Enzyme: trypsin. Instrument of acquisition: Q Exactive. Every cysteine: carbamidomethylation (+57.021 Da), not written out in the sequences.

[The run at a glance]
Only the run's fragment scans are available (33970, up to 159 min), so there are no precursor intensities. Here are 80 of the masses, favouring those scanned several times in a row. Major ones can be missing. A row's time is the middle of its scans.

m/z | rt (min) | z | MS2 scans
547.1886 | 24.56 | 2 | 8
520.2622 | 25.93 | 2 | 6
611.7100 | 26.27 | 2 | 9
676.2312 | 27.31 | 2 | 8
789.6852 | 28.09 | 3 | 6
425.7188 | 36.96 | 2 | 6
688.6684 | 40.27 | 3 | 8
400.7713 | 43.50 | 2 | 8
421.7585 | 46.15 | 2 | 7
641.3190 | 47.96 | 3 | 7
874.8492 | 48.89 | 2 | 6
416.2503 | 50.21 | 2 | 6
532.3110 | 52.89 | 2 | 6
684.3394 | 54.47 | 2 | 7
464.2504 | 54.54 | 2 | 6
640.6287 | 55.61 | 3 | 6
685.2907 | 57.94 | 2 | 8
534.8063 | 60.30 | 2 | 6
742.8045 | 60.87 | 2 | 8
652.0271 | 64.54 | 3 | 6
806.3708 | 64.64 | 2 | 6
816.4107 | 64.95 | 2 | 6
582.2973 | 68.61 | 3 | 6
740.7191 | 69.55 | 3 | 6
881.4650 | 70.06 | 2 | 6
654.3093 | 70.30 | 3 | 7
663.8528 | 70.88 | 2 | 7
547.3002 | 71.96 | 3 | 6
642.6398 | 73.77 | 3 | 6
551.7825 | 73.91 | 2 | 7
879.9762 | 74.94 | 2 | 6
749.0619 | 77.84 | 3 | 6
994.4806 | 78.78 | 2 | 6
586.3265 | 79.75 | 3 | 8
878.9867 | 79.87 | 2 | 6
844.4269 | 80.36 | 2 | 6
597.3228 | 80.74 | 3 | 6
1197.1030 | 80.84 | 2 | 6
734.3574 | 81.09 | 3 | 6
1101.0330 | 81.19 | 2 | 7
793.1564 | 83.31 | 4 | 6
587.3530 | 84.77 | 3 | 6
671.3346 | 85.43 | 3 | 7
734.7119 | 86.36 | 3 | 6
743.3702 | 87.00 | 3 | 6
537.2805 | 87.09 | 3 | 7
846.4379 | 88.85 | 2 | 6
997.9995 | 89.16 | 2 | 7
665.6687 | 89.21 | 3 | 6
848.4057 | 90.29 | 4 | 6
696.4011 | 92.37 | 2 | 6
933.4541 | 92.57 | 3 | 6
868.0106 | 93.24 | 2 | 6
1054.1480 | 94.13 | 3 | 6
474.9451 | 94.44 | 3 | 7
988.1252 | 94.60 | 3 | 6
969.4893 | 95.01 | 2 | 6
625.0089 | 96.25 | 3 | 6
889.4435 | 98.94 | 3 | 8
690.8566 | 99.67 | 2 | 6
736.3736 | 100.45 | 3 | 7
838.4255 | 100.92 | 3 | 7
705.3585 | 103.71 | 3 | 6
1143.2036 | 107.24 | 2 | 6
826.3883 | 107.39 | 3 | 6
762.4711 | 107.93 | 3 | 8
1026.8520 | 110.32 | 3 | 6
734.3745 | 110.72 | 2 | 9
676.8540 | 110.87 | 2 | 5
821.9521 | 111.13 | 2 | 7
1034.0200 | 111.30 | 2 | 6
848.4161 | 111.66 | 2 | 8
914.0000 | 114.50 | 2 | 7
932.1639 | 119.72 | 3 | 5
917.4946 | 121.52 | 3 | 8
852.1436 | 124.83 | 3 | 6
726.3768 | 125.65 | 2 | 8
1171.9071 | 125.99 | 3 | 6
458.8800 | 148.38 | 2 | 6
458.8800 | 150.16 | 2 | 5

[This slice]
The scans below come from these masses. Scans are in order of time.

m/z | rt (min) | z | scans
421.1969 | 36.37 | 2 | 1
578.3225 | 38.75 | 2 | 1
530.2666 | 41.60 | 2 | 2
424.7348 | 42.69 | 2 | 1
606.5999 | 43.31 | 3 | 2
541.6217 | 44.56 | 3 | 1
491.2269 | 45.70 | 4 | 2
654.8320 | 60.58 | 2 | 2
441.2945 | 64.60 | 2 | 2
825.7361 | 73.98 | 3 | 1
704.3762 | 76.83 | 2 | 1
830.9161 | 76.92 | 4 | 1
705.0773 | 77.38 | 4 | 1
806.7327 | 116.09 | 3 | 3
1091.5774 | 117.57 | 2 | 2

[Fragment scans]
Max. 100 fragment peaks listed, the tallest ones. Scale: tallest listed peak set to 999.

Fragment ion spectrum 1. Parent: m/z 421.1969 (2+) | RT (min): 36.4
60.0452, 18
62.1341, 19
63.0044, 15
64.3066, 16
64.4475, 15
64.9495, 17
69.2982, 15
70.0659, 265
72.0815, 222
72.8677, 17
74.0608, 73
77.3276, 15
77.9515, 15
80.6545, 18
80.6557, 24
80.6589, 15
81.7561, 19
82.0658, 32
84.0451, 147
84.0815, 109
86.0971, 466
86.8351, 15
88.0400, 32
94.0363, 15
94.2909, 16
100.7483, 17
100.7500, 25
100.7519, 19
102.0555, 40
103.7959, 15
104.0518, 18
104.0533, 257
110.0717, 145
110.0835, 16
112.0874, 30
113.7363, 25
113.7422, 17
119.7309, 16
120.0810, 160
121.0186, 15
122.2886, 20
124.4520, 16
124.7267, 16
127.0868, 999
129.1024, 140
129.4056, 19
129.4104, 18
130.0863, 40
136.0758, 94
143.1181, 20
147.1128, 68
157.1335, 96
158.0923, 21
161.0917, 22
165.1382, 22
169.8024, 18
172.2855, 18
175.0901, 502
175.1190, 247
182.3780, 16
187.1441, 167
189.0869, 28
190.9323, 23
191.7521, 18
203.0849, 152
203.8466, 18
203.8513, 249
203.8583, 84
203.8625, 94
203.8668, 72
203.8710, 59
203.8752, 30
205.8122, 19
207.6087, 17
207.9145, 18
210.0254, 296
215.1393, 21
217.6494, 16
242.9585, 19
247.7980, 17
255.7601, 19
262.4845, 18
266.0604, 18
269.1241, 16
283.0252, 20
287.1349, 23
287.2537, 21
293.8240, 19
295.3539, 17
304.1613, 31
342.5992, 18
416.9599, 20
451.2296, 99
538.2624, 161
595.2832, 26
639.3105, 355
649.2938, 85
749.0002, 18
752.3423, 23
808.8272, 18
Ranked matches:
* AMTSFER, probability 0.99
Fragment annotation: 60.0452 [imm(S)], 74.0608 [imm(T)], 84.0451 [imm(E-H2O)], 102.0555 [imm(E)], 104.0533 [imm(M)], 112.0874 [imm(R-NH3)], 120.0810 [imm(F)], 158.0923 [y1-NH3], 175.0901 [a2], 175.1190 [y1], 203.0849 [b2], 287.1349 [y2-NH3], 304.1613 [y2], 451.2296 [y3], 538.2624 [y4], 639.3105 [y5], 752.3423 [y6-H2O]

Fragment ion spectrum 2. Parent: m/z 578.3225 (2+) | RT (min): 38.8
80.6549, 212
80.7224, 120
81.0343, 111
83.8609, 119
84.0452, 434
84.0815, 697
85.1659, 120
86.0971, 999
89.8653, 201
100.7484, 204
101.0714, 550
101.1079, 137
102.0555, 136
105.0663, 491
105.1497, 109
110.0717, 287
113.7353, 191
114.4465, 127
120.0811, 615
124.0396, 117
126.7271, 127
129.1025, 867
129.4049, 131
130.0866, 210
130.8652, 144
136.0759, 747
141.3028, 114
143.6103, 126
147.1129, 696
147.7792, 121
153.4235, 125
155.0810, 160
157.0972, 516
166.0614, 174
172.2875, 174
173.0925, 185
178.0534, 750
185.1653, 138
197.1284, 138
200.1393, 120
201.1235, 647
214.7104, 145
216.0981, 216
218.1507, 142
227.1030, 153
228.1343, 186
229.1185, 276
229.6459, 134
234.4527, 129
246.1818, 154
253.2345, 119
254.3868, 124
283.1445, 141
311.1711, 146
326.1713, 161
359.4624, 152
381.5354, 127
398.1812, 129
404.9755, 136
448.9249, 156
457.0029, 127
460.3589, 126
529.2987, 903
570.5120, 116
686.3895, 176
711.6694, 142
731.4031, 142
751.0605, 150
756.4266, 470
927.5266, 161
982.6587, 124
Ranked matches:
* VGATAAGVPGEVK, probability 0.99
Fragment annotation: 84.0452 [imm(E-H2O)], 84.0815 [imm(K-NH3)], 101.1079 [imm(K)], 102.0555 [imm(E)], 129.1025 [a2], 130.0866 [y1-NH3], 147.1129 [y1], 157.0972 [b2], 200.1393 [a3], 228.1343 [b3], 246.1818 [y2], 311.1711 [b4-H2O], 529.2987 [y5], 756.4266 [y8]

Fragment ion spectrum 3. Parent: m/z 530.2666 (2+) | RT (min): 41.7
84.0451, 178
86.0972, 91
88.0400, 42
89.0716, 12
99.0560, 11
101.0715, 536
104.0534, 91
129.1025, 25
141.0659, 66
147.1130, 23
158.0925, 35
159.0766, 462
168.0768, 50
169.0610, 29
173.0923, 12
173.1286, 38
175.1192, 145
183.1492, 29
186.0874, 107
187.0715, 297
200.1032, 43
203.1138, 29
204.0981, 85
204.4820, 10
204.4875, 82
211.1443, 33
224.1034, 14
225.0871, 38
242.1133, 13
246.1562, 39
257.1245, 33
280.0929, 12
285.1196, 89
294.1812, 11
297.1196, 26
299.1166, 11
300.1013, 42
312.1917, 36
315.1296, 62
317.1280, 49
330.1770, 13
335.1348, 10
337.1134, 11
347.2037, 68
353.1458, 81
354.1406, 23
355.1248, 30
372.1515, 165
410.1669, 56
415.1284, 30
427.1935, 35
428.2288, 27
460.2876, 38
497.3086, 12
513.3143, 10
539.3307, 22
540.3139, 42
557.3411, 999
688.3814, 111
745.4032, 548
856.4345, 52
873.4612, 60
Ranked matches:
* DAQGMPLTAR, probability 0.99
Fragment annotation: 84.0451 [imm(Q-NH3)], 86.0972 [imm(L/I)], 88.0400 [a1], 101.0715 [imm(Q)], 104.0534 [imm(M)], 158.0925 [y1-NH3], 159.0766 [a2], 169.0610 [b2-H2O], 173.0923 [int TA], 175.1192 [y1], 183.1492 [int PL-CO], 186.0874 [int QG], 187.0715 [b2], 200.1032 [int AQ], 211.1443 [int PL], 246.1562 [y2], 257.1245 [int AQG], 294.1812 [int PLT-H2O], 297.1196 [b3-H2O], 312.1917 [int PLT], 315.1296 [b3], 317.1280 [int QGM], 330.1770 [y3-NH3], 347.2037 [y3], 354.1406 [b4-H2O], 355.1248 [b4-NH3], 372.1515 [b4], 428.2288 [y8-H2O++], 460.2876 [y4], 539.3307 [y5-H2O], 540.3139 [y5-NH3], 557.3411 [y5], 688.3814 [y6], 745.4032 [y7], 856.4345 [y8-NH3], 873.4612 [y8]

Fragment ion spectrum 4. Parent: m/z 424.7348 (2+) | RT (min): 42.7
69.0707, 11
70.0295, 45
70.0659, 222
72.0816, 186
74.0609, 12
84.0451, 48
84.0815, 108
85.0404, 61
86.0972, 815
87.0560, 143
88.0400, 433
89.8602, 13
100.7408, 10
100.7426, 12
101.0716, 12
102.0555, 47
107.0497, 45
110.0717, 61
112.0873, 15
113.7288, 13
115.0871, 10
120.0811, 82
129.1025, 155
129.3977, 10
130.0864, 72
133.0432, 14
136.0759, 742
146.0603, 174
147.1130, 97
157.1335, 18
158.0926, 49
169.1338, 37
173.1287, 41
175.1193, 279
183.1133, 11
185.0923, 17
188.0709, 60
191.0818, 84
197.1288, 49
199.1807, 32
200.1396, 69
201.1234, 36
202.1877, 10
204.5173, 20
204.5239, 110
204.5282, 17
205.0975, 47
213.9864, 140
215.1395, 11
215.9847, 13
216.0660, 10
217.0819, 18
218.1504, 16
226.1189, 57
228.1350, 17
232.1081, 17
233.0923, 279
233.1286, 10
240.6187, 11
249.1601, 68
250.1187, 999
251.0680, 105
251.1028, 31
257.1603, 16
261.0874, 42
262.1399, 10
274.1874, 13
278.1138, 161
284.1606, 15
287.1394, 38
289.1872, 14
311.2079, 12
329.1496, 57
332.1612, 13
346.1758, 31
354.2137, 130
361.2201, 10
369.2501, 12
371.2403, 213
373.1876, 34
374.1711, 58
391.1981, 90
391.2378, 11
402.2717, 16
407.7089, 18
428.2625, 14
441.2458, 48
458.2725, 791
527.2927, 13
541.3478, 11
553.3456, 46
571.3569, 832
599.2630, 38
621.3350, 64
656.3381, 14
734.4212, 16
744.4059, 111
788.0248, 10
Ranked matches:
* NYLSPVR, probability 0.99
Fragment annotation: 70.0659 [imm(P)], 72.0816 [imm(V)], 86.0972 [imm(L/I)], 87.0560 [a1], 112.0873 [imm(R-NH3)], 136.0759 [imm(Y)], 158.0926 [y1-NH3], 169.1338 [int PV-CO], 173.1287 [int LS-CO], 175.1193 [y1], 183.1133 [int LS-H2O], 185.0923 [int SP], 197.1288 [int PV], 201.1234 [int LS], 250.1187 [a2], 257.1603 [y2-NH3], 261.0874 [b2-NH3], 274.1874 [y2], 278.1138 [b2], 284.1606 [int SPV], 354.2137 [y3-NH3], 371.2403 [y3], 373.1876 [b3-H2O], 374.1711 [b3-NH3], 391.1981 [b3], 441.2458 [y4-NH3], 458.2725 [y4], 553.3456 [y5-H2O], 571.3569 [y5], 656.3381 [b6-H2O], 734.4212 [y6]

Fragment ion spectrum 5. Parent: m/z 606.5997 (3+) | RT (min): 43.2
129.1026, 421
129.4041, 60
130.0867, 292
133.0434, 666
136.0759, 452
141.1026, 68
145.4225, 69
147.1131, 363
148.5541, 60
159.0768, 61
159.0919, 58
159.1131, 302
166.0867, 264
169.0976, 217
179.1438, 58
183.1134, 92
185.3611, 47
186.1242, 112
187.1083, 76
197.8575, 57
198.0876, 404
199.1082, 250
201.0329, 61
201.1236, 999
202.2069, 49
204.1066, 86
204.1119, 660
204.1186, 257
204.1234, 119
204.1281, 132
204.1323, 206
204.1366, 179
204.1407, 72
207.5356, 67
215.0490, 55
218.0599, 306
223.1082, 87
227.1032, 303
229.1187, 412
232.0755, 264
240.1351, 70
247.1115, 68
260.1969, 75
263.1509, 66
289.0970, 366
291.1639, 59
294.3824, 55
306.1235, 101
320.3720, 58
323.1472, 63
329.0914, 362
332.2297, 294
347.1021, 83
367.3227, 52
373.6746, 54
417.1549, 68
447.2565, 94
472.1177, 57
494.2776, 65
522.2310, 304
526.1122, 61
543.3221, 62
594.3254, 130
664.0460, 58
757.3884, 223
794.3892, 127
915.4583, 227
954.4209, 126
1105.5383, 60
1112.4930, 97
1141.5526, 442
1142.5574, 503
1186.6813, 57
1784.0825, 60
Ranked matches:
* VEGCACPEGTYFDGKK, probability 0.98
Fragment annotation: 129.1026 [y1-H2O], 130.0867 [y1-NH3], 133.0434 [imm(C(cam))], 136.0759 [imm(Y)], 147.1131 [y1], 201.1236 [a2], 229.1187 [b2], 289.0970 [int GCA], 329.0914 [int EGC-H2O], 332.2297 [y3], 347.1021 [int EGC], 447.2565 [y4], 594.3254 [y5], 757.3884 [y6], 915.4583 [y8], 1141.5526 [y10], 1142.5574 [y10 M+1]

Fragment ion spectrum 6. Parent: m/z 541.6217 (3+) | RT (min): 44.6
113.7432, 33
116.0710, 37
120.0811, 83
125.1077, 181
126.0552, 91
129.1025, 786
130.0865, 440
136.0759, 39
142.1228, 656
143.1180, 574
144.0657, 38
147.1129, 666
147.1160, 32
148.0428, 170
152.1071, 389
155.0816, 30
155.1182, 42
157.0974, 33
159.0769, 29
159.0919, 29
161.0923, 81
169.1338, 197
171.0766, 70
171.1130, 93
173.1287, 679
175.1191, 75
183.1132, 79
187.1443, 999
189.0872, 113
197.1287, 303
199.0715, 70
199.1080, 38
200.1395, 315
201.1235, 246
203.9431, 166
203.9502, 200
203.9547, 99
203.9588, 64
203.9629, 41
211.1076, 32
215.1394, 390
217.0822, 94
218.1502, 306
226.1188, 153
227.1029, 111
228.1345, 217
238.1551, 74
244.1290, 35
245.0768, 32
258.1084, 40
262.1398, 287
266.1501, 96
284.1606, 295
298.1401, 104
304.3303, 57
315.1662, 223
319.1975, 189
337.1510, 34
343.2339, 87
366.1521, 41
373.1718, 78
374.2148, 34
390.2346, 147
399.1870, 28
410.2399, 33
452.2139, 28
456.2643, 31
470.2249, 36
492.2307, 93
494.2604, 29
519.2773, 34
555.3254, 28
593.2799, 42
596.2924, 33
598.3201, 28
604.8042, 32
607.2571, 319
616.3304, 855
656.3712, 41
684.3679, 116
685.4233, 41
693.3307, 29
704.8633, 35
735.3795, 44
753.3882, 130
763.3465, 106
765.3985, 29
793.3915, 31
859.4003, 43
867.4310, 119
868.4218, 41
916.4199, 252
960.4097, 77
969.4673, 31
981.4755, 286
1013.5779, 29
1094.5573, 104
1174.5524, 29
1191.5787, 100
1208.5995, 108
Ranked matches:
* LTSLNLNNHPEATAK, probability 0.99
Fragment annotation: 129.1025 [y1-H2O], 130.0865 [y1-NH3], 147.1129 [y1], 187.1443 [a2], 197.1287 [b2-H2O], 200.1395 [y2-H2O], 201.1235 [y2-NH3], 215.1394 [b2], 218.1502 [y2], 226.1188 [int ATA-H2O], 244.1290 [int ATA], 284.1606 [b3-H2O], 298.1401 [int PEA], 315.1662 [int SLN], 319.1975 [y3], 366.1521 [int NNH], 373.1718 [int EATA], 390.2346 [y4], 399.1870 [int PEAT], 470.2249 [int PEATA], 519.2773 [y5], 596.2924 [y11-NH3++], 598.3201 [y6-H2O], 604.8042 [y11++], 616.3304 [y6], 704.8633 [y13++], 735.3795 [y7-H2O], 753.3882 [y7], 867.4310 [y8], 981.4755 [y9], 1094.5573 [y10], 1191.5787 [y11-NH3], 1208.5995 [y11]

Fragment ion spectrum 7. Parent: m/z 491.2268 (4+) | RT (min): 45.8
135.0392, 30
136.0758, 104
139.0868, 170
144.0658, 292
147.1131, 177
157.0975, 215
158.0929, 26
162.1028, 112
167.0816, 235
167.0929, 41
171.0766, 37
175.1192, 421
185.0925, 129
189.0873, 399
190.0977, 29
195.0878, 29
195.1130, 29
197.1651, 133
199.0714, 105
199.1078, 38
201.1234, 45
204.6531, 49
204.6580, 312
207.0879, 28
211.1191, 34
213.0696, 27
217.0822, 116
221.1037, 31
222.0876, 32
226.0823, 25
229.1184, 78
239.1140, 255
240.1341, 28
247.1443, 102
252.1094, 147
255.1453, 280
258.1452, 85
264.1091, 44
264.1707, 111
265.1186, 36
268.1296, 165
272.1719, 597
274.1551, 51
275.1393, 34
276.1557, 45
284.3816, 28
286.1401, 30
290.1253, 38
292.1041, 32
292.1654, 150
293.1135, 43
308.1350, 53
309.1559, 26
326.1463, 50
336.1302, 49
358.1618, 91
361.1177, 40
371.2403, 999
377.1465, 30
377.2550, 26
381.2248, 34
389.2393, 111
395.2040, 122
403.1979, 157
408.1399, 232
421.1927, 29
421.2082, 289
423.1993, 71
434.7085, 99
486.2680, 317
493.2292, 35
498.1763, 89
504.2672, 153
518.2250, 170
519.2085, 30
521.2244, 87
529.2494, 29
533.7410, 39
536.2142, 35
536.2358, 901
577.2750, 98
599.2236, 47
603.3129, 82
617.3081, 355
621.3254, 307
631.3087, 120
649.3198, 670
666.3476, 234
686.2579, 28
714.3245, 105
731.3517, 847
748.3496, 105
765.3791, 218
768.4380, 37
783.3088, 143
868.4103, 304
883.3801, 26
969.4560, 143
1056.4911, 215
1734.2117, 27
Ranked matches:
* KYEDICPSTHNMDVPR, probability 0.99
Fragment annotation: 136.0758 [imm(Y)], 157.0975 [int PS-CO], 158.0929 [y1-NH3], 167.0816 [int PS-H2O], 171.0766 [int ST-H2O], 175.1192 [y1], 185.0925 [int PS], 189.0873 [int ST], 201.1234 [int DI-CO], 211.1191 [int TH-CO], 221.1037 [int TH-H2O], 229.1184 [int DI], 239.1140 [int TH], 252.1094 [int HN], 255.1453 [y2-NH3], 264.1707 [a2], 265.1186 [int YE-CO], 268.1296 [int PST-H2O], 272.1719 [y2], 274.1551 [b2-H2O], 275.1393 [b2-NH3], 286.1401 [int PST], 292.1654 [b2], 293.1135 [int YE], 308.1350 [int STH-H2O], 309.1559 [y5++], 326.1463 [int STH], 358.1618 [int EDI], 361.1177 [int NMD], 371.2403 [y3], 403.1979 [b3-H2O], 408.1399 [int YED], 421.2082 [b3], 423.1993 [int PSTH], 434.7085 [y7++], 486.2680 [y4], 498.1763 [int HNMD], 518.2250 [b4-H2O], 519.2085 [b4-NH3], 521.2244 [int YEDI], 536.2358 [b4], 577.2750 [y10++], 617.3081 [y5], 621.3254 [a5], 631.3087 [b5-H2O], 649.3198 [b5], 714.3245 [y6-NH3], 731.3517 [y6], 868.4103 [y7], 969.4560 [y8], 1056.4911 [y9]

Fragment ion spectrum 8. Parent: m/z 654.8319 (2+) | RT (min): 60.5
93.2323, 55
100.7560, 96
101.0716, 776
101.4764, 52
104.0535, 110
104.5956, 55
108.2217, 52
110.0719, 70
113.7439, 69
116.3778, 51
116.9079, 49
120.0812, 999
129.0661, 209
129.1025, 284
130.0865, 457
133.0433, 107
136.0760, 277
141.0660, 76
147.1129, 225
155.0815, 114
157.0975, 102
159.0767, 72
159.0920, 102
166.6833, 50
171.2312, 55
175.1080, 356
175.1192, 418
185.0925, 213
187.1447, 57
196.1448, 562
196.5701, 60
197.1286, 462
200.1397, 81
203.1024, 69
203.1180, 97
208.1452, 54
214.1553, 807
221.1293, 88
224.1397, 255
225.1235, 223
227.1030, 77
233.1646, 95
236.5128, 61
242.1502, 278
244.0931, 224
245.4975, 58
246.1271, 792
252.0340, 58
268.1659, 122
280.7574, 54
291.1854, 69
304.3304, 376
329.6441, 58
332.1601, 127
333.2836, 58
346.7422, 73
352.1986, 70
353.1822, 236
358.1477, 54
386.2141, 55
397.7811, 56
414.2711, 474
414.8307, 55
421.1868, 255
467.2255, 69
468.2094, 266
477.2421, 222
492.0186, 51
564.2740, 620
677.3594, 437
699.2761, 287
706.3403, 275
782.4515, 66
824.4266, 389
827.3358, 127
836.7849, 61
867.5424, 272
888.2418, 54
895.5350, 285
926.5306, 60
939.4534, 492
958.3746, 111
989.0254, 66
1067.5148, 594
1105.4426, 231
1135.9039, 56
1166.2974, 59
Ranked matches:
* QIQDFLSGSASR, probability 0.99
Fragment annotation: 101.0716 [a1], 120.0812 [imm(F)], 141.0660 [int SA-H2O], 159.0767 [int SA], 175.1192 [y1], 214.1553 [a2], 224.1397 [b2-H2O], 225.1235 [b2-NH3], 242.1502 [b2], 244.0931 [int QD], 352.1986 [b3-H2O], 353.1822 [b3-NH3], 467.2255 [b4-H2O], 468.2094 [b4-NH3], 477.2421 [y5], 564.2740 [y6], 677.3594 [y7], 824.4266 [y8], 939.4534 [y9], 1067.5148 [y10]
Probable second peptide in the scan: TTFMQYDMDR/2 at m/z 654.27, with 203.1024 [b2], 421.1868 [y3], 699.2761 [y5], 827.3358 [y6], 958.3746 [y7], 1105.4426 [y8]

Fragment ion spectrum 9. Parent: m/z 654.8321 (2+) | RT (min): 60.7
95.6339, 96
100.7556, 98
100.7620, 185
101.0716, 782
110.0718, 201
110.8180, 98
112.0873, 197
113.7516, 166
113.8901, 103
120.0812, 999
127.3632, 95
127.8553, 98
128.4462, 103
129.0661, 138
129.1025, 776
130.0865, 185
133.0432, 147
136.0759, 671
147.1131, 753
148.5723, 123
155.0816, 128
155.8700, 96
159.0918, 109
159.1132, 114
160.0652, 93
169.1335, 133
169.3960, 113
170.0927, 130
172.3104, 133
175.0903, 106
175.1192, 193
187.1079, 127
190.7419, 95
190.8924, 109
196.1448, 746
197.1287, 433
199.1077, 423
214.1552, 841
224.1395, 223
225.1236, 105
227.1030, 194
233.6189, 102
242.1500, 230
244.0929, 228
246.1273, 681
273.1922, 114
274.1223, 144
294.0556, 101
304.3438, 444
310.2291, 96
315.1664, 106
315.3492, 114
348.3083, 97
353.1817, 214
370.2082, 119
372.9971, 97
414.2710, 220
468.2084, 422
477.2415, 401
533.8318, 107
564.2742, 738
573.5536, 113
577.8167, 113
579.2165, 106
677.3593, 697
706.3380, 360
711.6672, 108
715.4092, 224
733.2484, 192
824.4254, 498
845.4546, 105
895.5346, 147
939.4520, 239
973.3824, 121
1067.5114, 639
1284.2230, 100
Same precursor as scan 8 and at about the same time. The peaks in common include scan 8's b2, y1, y5, y6, y7, y8, y9 and y10.
Ranked matches:
* QIQDFLSGSASR, probability 0.99
Fragment annotation: 101.0716 [a1], 112.0873 [imm(R-NH3)], 120.0812 [imm(F)], 175.1192 [y1], 214.1552 [a2], 224.1395 [b2-H2O], 225.1236 [b2-NH3], 242.1500 [b2], 353.1817 [b3-NH3], 370.2082 [b3], 468.2084 [b4-NH3], 477.2415 [y5], 564.2742 [y6], 677.3593 [y7], 824.4254 [y8], 939.4520 [y9], 1067.5114 [y10]

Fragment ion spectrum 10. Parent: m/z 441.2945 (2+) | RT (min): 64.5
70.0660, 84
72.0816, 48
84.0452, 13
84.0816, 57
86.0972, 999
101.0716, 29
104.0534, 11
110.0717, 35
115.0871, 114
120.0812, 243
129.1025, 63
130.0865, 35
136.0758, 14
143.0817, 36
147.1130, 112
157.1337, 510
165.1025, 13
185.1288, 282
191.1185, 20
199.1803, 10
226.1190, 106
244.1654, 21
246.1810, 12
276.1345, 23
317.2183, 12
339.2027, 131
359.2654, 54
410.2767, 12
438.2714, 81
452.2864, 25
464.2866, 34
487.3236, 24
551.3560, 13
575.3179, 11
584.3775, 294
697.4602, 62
Ranked matches:
* AIIPQLVK, probability 0.95
Fragment annotation: 70.0660 [imm(P)], 72.0816 [imm(V)], 84.0452 [imm(Q-NH3)], 84.0816 [imm(K-NH3)], 86.0972 [imm(L/I)], 101.0716 [imm(Q)], 129.1025 [y1-H2O], 130.0865 [y1-NH3], 147.1130 [y1], 157.1337 [a2], 185.1288 [b2], 226.1190 [int PQ], 244.1654 [y4++], 246.1810 [y2], 339.2027 [int IPQ], 359.2654 [y3], 438.2714 [int PQLV], 452.2864 [int IIPQ], 487.3236 [y4], 584.3775 [y5], 697.4602 [y6]

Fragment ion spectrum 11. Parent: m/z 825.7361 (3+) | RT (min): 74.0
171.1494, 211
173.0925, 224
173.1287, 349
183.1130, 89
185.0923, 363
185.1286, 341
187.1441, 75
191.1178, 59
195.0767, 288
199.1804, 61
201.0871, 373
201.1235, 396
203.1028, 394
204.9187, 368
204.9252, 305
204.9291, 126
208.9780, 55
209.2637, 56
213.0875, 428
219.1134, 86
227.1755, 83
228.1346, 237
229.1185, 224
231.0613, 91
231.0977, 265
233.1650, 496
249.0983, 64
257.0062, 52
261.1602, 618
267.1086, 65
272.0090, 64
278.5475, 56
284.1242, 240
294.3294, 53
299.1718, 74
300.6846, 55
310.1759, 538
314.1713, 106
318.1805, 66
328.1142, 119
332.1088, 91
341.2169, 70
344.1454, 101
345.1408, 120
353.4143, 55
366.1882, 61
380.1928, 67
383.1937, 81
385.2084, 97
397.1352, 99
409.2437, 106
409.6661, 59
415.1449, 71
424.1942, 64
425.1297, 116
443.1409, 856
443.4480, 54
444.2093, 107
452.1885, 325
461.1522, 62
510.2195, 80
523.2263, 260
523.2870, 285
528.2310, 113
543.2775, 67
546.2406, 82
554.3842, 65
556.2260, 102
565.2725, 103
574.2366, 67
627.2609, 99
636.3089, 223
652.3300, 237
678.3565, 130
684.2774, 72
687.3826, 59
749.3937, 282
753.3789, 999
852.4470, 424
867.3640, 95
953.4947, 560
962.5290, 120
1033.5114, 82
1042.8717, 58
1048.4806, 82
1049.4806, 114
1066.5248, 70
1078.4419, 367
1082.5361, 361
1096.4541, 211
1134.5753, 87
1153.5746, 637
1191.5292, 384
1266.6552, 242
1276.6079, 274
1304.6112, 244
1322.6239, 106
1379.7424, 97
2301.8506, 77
Ranked matches:
* ETDDLAGQHELIAETVTENVYK, probability 0.99
Fragment annotation: 173.0925 [int AE-CO], 173.1287 [int TV-CO], 183.1130 [int TV-H2O], 185.1286 [int LA], 199.1804 [int LI-CO], 201.0871 [int AE], 201.1235 [int TV], 203.1028 [a2], 213.0875 [b2-H2O], 227.1755 [int LI], 229.1185 [int DL], 231.0613 [int DD], 231.0977 [b2], 249.0983 [int HE-H2O], 267.1086 [int HE], 310.1759 [y2], 314.1713 [int IAE], 328.1142 [b3-H2O], 332.1088 [int TDD], 344.1454 [int DDL], 345.1408 [int TEN], 380.1928 [int HEL], 409.2437 [y3], 443.1409 [b4-H2O], 444.2093 [int VTEN], 452.1885 [int GQHE], 461.1522 [b4], 523.2870 [y4], 546.2406 [a5], 556.2260 [b5-H2O], 574.2366 [b5], 627.2609 [b6-H2O], 652.3300 [y5], 684.2774 [b7-H2O], 753.3789 [y6], 852.4470 [y7], 953.4947 [y8], 1078.4419 [b10-H2O], 1082.5361 [y9], 1096.4541 [b10], 1153.5746 [y10], 1191.5292 [b11-H2O], 1266.6552 [y11], 1304.6112 [b12-H2O], 1322.6239 [b12], 1379.7424 [y12]

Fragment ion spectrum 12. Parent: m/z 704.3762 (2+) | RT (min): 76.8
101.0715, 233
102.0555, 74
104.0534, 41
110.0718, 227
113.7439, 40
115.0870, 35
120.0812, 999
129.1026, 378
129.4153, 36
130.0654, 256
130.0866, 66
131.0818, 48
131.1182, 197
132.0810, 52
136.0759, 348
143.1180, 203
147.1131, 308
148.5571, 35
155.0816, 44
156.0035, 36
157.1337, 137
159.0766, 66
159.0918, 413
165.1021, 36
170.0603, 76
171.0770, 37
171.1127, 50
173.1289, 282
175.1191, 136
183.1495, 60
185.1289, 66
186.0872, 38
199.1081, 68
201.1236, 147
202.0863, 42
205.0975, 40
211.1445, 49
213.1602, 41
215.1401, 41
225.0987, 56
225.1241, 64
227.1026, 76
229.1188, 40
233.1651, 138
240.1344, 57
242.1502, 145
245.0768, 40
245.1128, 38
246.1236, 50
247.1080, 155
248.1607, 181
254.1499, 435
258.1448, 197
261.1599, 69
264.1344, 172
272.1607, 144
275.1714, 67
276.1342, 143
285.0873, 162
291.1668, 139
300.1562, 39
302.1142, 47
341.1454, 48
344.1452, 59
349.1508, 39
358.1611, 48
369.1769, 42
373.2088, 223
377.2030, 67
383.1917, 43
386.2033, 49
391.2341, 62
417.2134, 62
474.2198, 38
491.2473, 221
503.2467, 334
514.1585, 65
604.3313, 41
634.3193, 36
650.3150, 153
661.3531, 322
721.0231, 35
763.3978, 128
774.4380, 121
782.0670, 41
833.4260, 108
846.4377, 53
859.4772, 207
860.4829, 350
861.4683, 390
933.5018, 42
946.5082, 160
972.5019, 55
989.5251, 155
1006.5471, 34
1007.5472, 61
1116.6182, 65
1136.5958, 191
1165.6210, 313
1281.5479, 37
Ranked matches:
* ASLFQSIGLSEQK, probability 0.99
Fragment annotation: 101.0715 [imm(Q)], 102.0555 [imm(E)], 120.0812 [imm(F)], 129.1026 [y1-H2O], 130.0866 [y1-NH3], 131.0818 [a2], 147.1131 [y1], 159.0766 [b2], 254.1499 [b3-H2O], 258.1448 [y2-NH3], 272.1607 [b3], 275.1714 [y2], 386.2033 [y3-H2O], 474.2198 [y4-NH3], 491.2473 [y4], 604.3313 [y5], 634.3193 [b6], 661.3531 [y6], 774.4380 [y7], 861.4683 [y8], 972.5019 [y9-NH3], 989.5251 [y9], 1136.5958 [y10]

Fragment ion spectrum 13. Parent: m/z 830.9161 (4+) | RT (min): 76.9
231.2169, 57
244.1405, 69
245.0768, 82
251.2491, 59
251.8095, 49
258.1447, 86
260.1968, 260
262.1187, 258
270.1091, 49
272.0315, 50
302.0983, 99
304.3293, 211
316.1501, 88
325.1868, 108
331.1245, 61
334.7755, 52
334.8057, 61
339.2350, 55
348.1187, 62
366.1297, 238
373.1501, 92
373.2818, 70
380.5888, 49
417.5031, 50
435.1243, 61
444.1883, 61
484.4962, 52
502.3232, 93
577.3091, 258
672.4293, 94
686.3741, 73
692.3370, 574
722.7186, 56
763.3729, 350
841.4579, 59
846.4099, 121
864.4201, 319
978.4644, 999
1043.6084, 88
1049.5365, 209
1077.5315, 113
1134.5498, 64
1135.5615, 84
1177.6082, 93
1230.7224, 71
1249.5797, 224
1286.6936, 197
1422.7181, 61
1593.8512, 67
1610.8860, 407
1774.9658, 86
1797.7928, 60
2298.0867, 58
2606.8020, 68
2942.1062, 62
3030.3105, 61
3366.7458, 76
Ranked matches:
* SRYGIDATNVGDEGGFAPNIQDNKEGLELLK, probability 0.99
Fragment annotation: 244.1405 [b2], 245.0768 [int DE], 258.1447 [int KE], 260.1968 [y2], 262.1187 [int GGF], 302.0983 [int GDE], 325.1868 [int PNI], 373.2818 [y3], 502.3232 [y4], 577.3091 [b5], 672.4293 [y6], 692.3370 [b6], 763.3729 [b7], 841.4579 [y15++], 846.4099 [b8-H2O], 864.4201 [b8], 978.4644 [b9], 1043.6084 [y9], 1049.5365 [a10], 1077.5315 [b10], 1134.5498 [b11], 1135.5615 [b11 M+1], 1249.5797 [b12], 1286.6936 [y11], 1593.8512 [y14-NH3], 1610.8860 [y14]

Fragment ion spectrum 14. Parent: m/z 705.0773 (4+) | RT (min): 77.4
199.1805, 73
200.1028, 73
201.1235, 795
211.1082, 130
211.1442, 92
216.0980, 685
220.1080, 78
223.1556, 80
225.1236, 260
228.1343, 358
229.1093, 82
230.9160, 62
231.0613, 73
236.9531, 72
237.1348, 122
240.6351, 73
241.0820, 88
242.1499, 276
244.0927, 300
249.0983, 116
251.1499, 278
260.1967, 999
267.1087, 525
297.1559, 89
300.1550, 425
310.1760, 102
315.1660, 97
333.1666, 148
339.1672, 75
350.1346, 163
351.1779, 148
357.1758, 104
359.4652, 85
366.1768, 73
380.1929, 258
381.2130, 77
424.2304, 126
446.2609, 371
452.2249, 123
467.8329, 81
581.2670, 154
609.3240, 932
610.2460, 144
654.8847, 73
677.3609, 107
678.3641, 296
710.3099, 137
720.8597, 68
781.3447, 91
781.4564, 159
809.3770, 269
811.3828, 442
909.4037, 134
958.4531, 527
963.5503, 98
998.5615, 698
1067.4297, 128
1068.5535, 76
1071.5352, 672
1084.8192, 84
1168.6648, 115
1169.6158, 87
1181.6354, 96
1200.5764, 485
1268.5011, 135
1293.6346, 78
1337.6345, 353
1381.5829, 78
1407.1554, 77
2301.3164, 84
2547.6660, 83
Ranked matches:
* VTNVHEEAQEDDIHELFSDYGEIK, probability 0.90
Fragment annotation: 201.1235 [b2], 260.1967 [y2], 297.1559 [b3-H2O], 300.1550 [int GEI], 315.1660 [b3], 350.1346 [int FSD], 351.1779 [int NVH], 366.1768 [int VHE], 380.1929 [int IHE], 446.2609 [y4], 452.2249 [int TNVH], 609.3240 [y5], 809.3770 [b7], 811.3828 [y7], 958.4531 [y8], 1071.5352 [y9], 1200.5764 [y10], 1337.6345 [y11]

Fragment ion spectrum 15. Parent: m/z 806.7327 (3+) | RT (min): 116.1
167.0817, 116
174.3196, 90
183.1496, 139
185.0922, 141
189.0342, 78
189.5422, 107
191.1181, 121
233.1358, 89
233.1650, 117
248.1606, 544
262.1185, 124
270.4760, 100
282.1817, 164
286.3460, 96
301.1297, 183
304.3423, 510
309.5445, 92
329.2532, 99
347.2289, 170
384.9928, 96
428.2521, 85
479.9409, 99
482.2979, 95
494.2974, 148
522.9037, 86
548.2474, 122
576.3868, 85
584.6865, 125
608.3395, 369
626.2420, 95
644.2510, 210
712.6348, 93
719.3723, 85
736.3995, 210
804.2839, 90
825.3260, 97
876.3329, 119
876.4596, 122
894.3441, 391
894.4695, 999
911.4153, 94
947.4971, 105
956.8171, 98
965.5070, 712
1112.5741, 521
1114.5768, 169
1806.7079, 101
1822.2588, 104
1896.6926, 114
Ranked matches:
* EMWNTYSPIALFASAQNFVTK, probability 0.90
Fragment annotation: 167.0817 [int SP-H2O], 185.0922 [int SP], 248.1606 [y2], 262.1185 [int NF], 282.1817 [int PIA], 301.1297 [int WN], 347.2289 [y3], 494.2974 [y4], 608.3395 [y5], 644.2510 [b5-H2O], 719.3723 [y6-NH3], 736.3995 [y6], 825.3260 [b6], 876.4596 [y8-H2O], 894.3441 [b7-H2O], 894.4695 [y8], 947.4971 [y9-H2O], 965.5070 [y9], 1112.5741 [y10]

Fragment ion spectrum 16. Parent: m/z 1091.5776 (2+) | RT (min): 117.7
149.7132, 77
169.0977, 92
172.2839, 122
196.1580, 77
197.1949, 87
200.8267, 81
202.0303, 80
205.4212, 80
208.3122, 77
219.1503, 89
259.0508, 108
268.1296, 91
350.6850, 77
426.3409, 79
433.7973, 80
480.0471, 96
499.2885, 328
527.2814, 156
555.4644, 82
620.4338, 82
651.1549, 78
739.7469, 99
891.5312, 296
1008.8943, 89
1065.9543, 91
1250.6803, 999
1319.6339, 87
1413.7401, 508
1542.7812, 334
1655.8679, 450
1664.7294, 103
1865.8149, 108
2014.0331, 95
Ranked matches:
* APTSGIIEYPFDLETIIFR, probability 0.90
Fragment annotation: 169.0977 [b2], 499.2885 [a6], 527.2814 [b6], 891.5312 [y7], 1250.6803 [y10], 1413.7401 [y11], 1542.7812 [y12], 1655.8679 [y13], 2014.0331 [y17]

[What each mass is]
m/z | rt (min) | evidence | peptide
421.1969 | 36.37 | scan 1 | AMTSFER
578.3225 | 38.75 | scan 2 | VGATAAGVPGEVK
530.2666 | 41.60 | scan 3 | DAQGMPLTAR
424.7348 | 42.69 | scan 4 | NYLSPVR
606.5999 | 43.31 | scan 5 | VEGCACPEGTYFDGKK
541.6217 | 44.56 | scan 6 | LTSLNLNNHPEATAK
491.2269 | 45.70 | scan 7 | KYEDICPSTHNMDVPR
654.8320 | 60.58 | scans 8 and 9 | QIQDFLSGSASR
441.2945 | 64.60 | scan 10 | AIIPQLVK
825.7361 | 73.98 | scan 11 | ETDDLAGQHELIAETVTENVYK
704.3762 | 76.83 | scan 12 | ASLFQSIGLSEQK
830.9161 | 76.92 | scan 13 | SRYGIDATNVGDEGGFAPNIQDNKEGLELLK
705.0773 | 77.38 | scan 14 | VTNVHEEAQEDDIHELFSDYGEIK
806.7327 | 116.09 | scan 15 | EMWNTYSPIALFASAQNFVTK
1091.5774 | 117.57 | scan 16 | APTSGIIEYPFDLETIIFR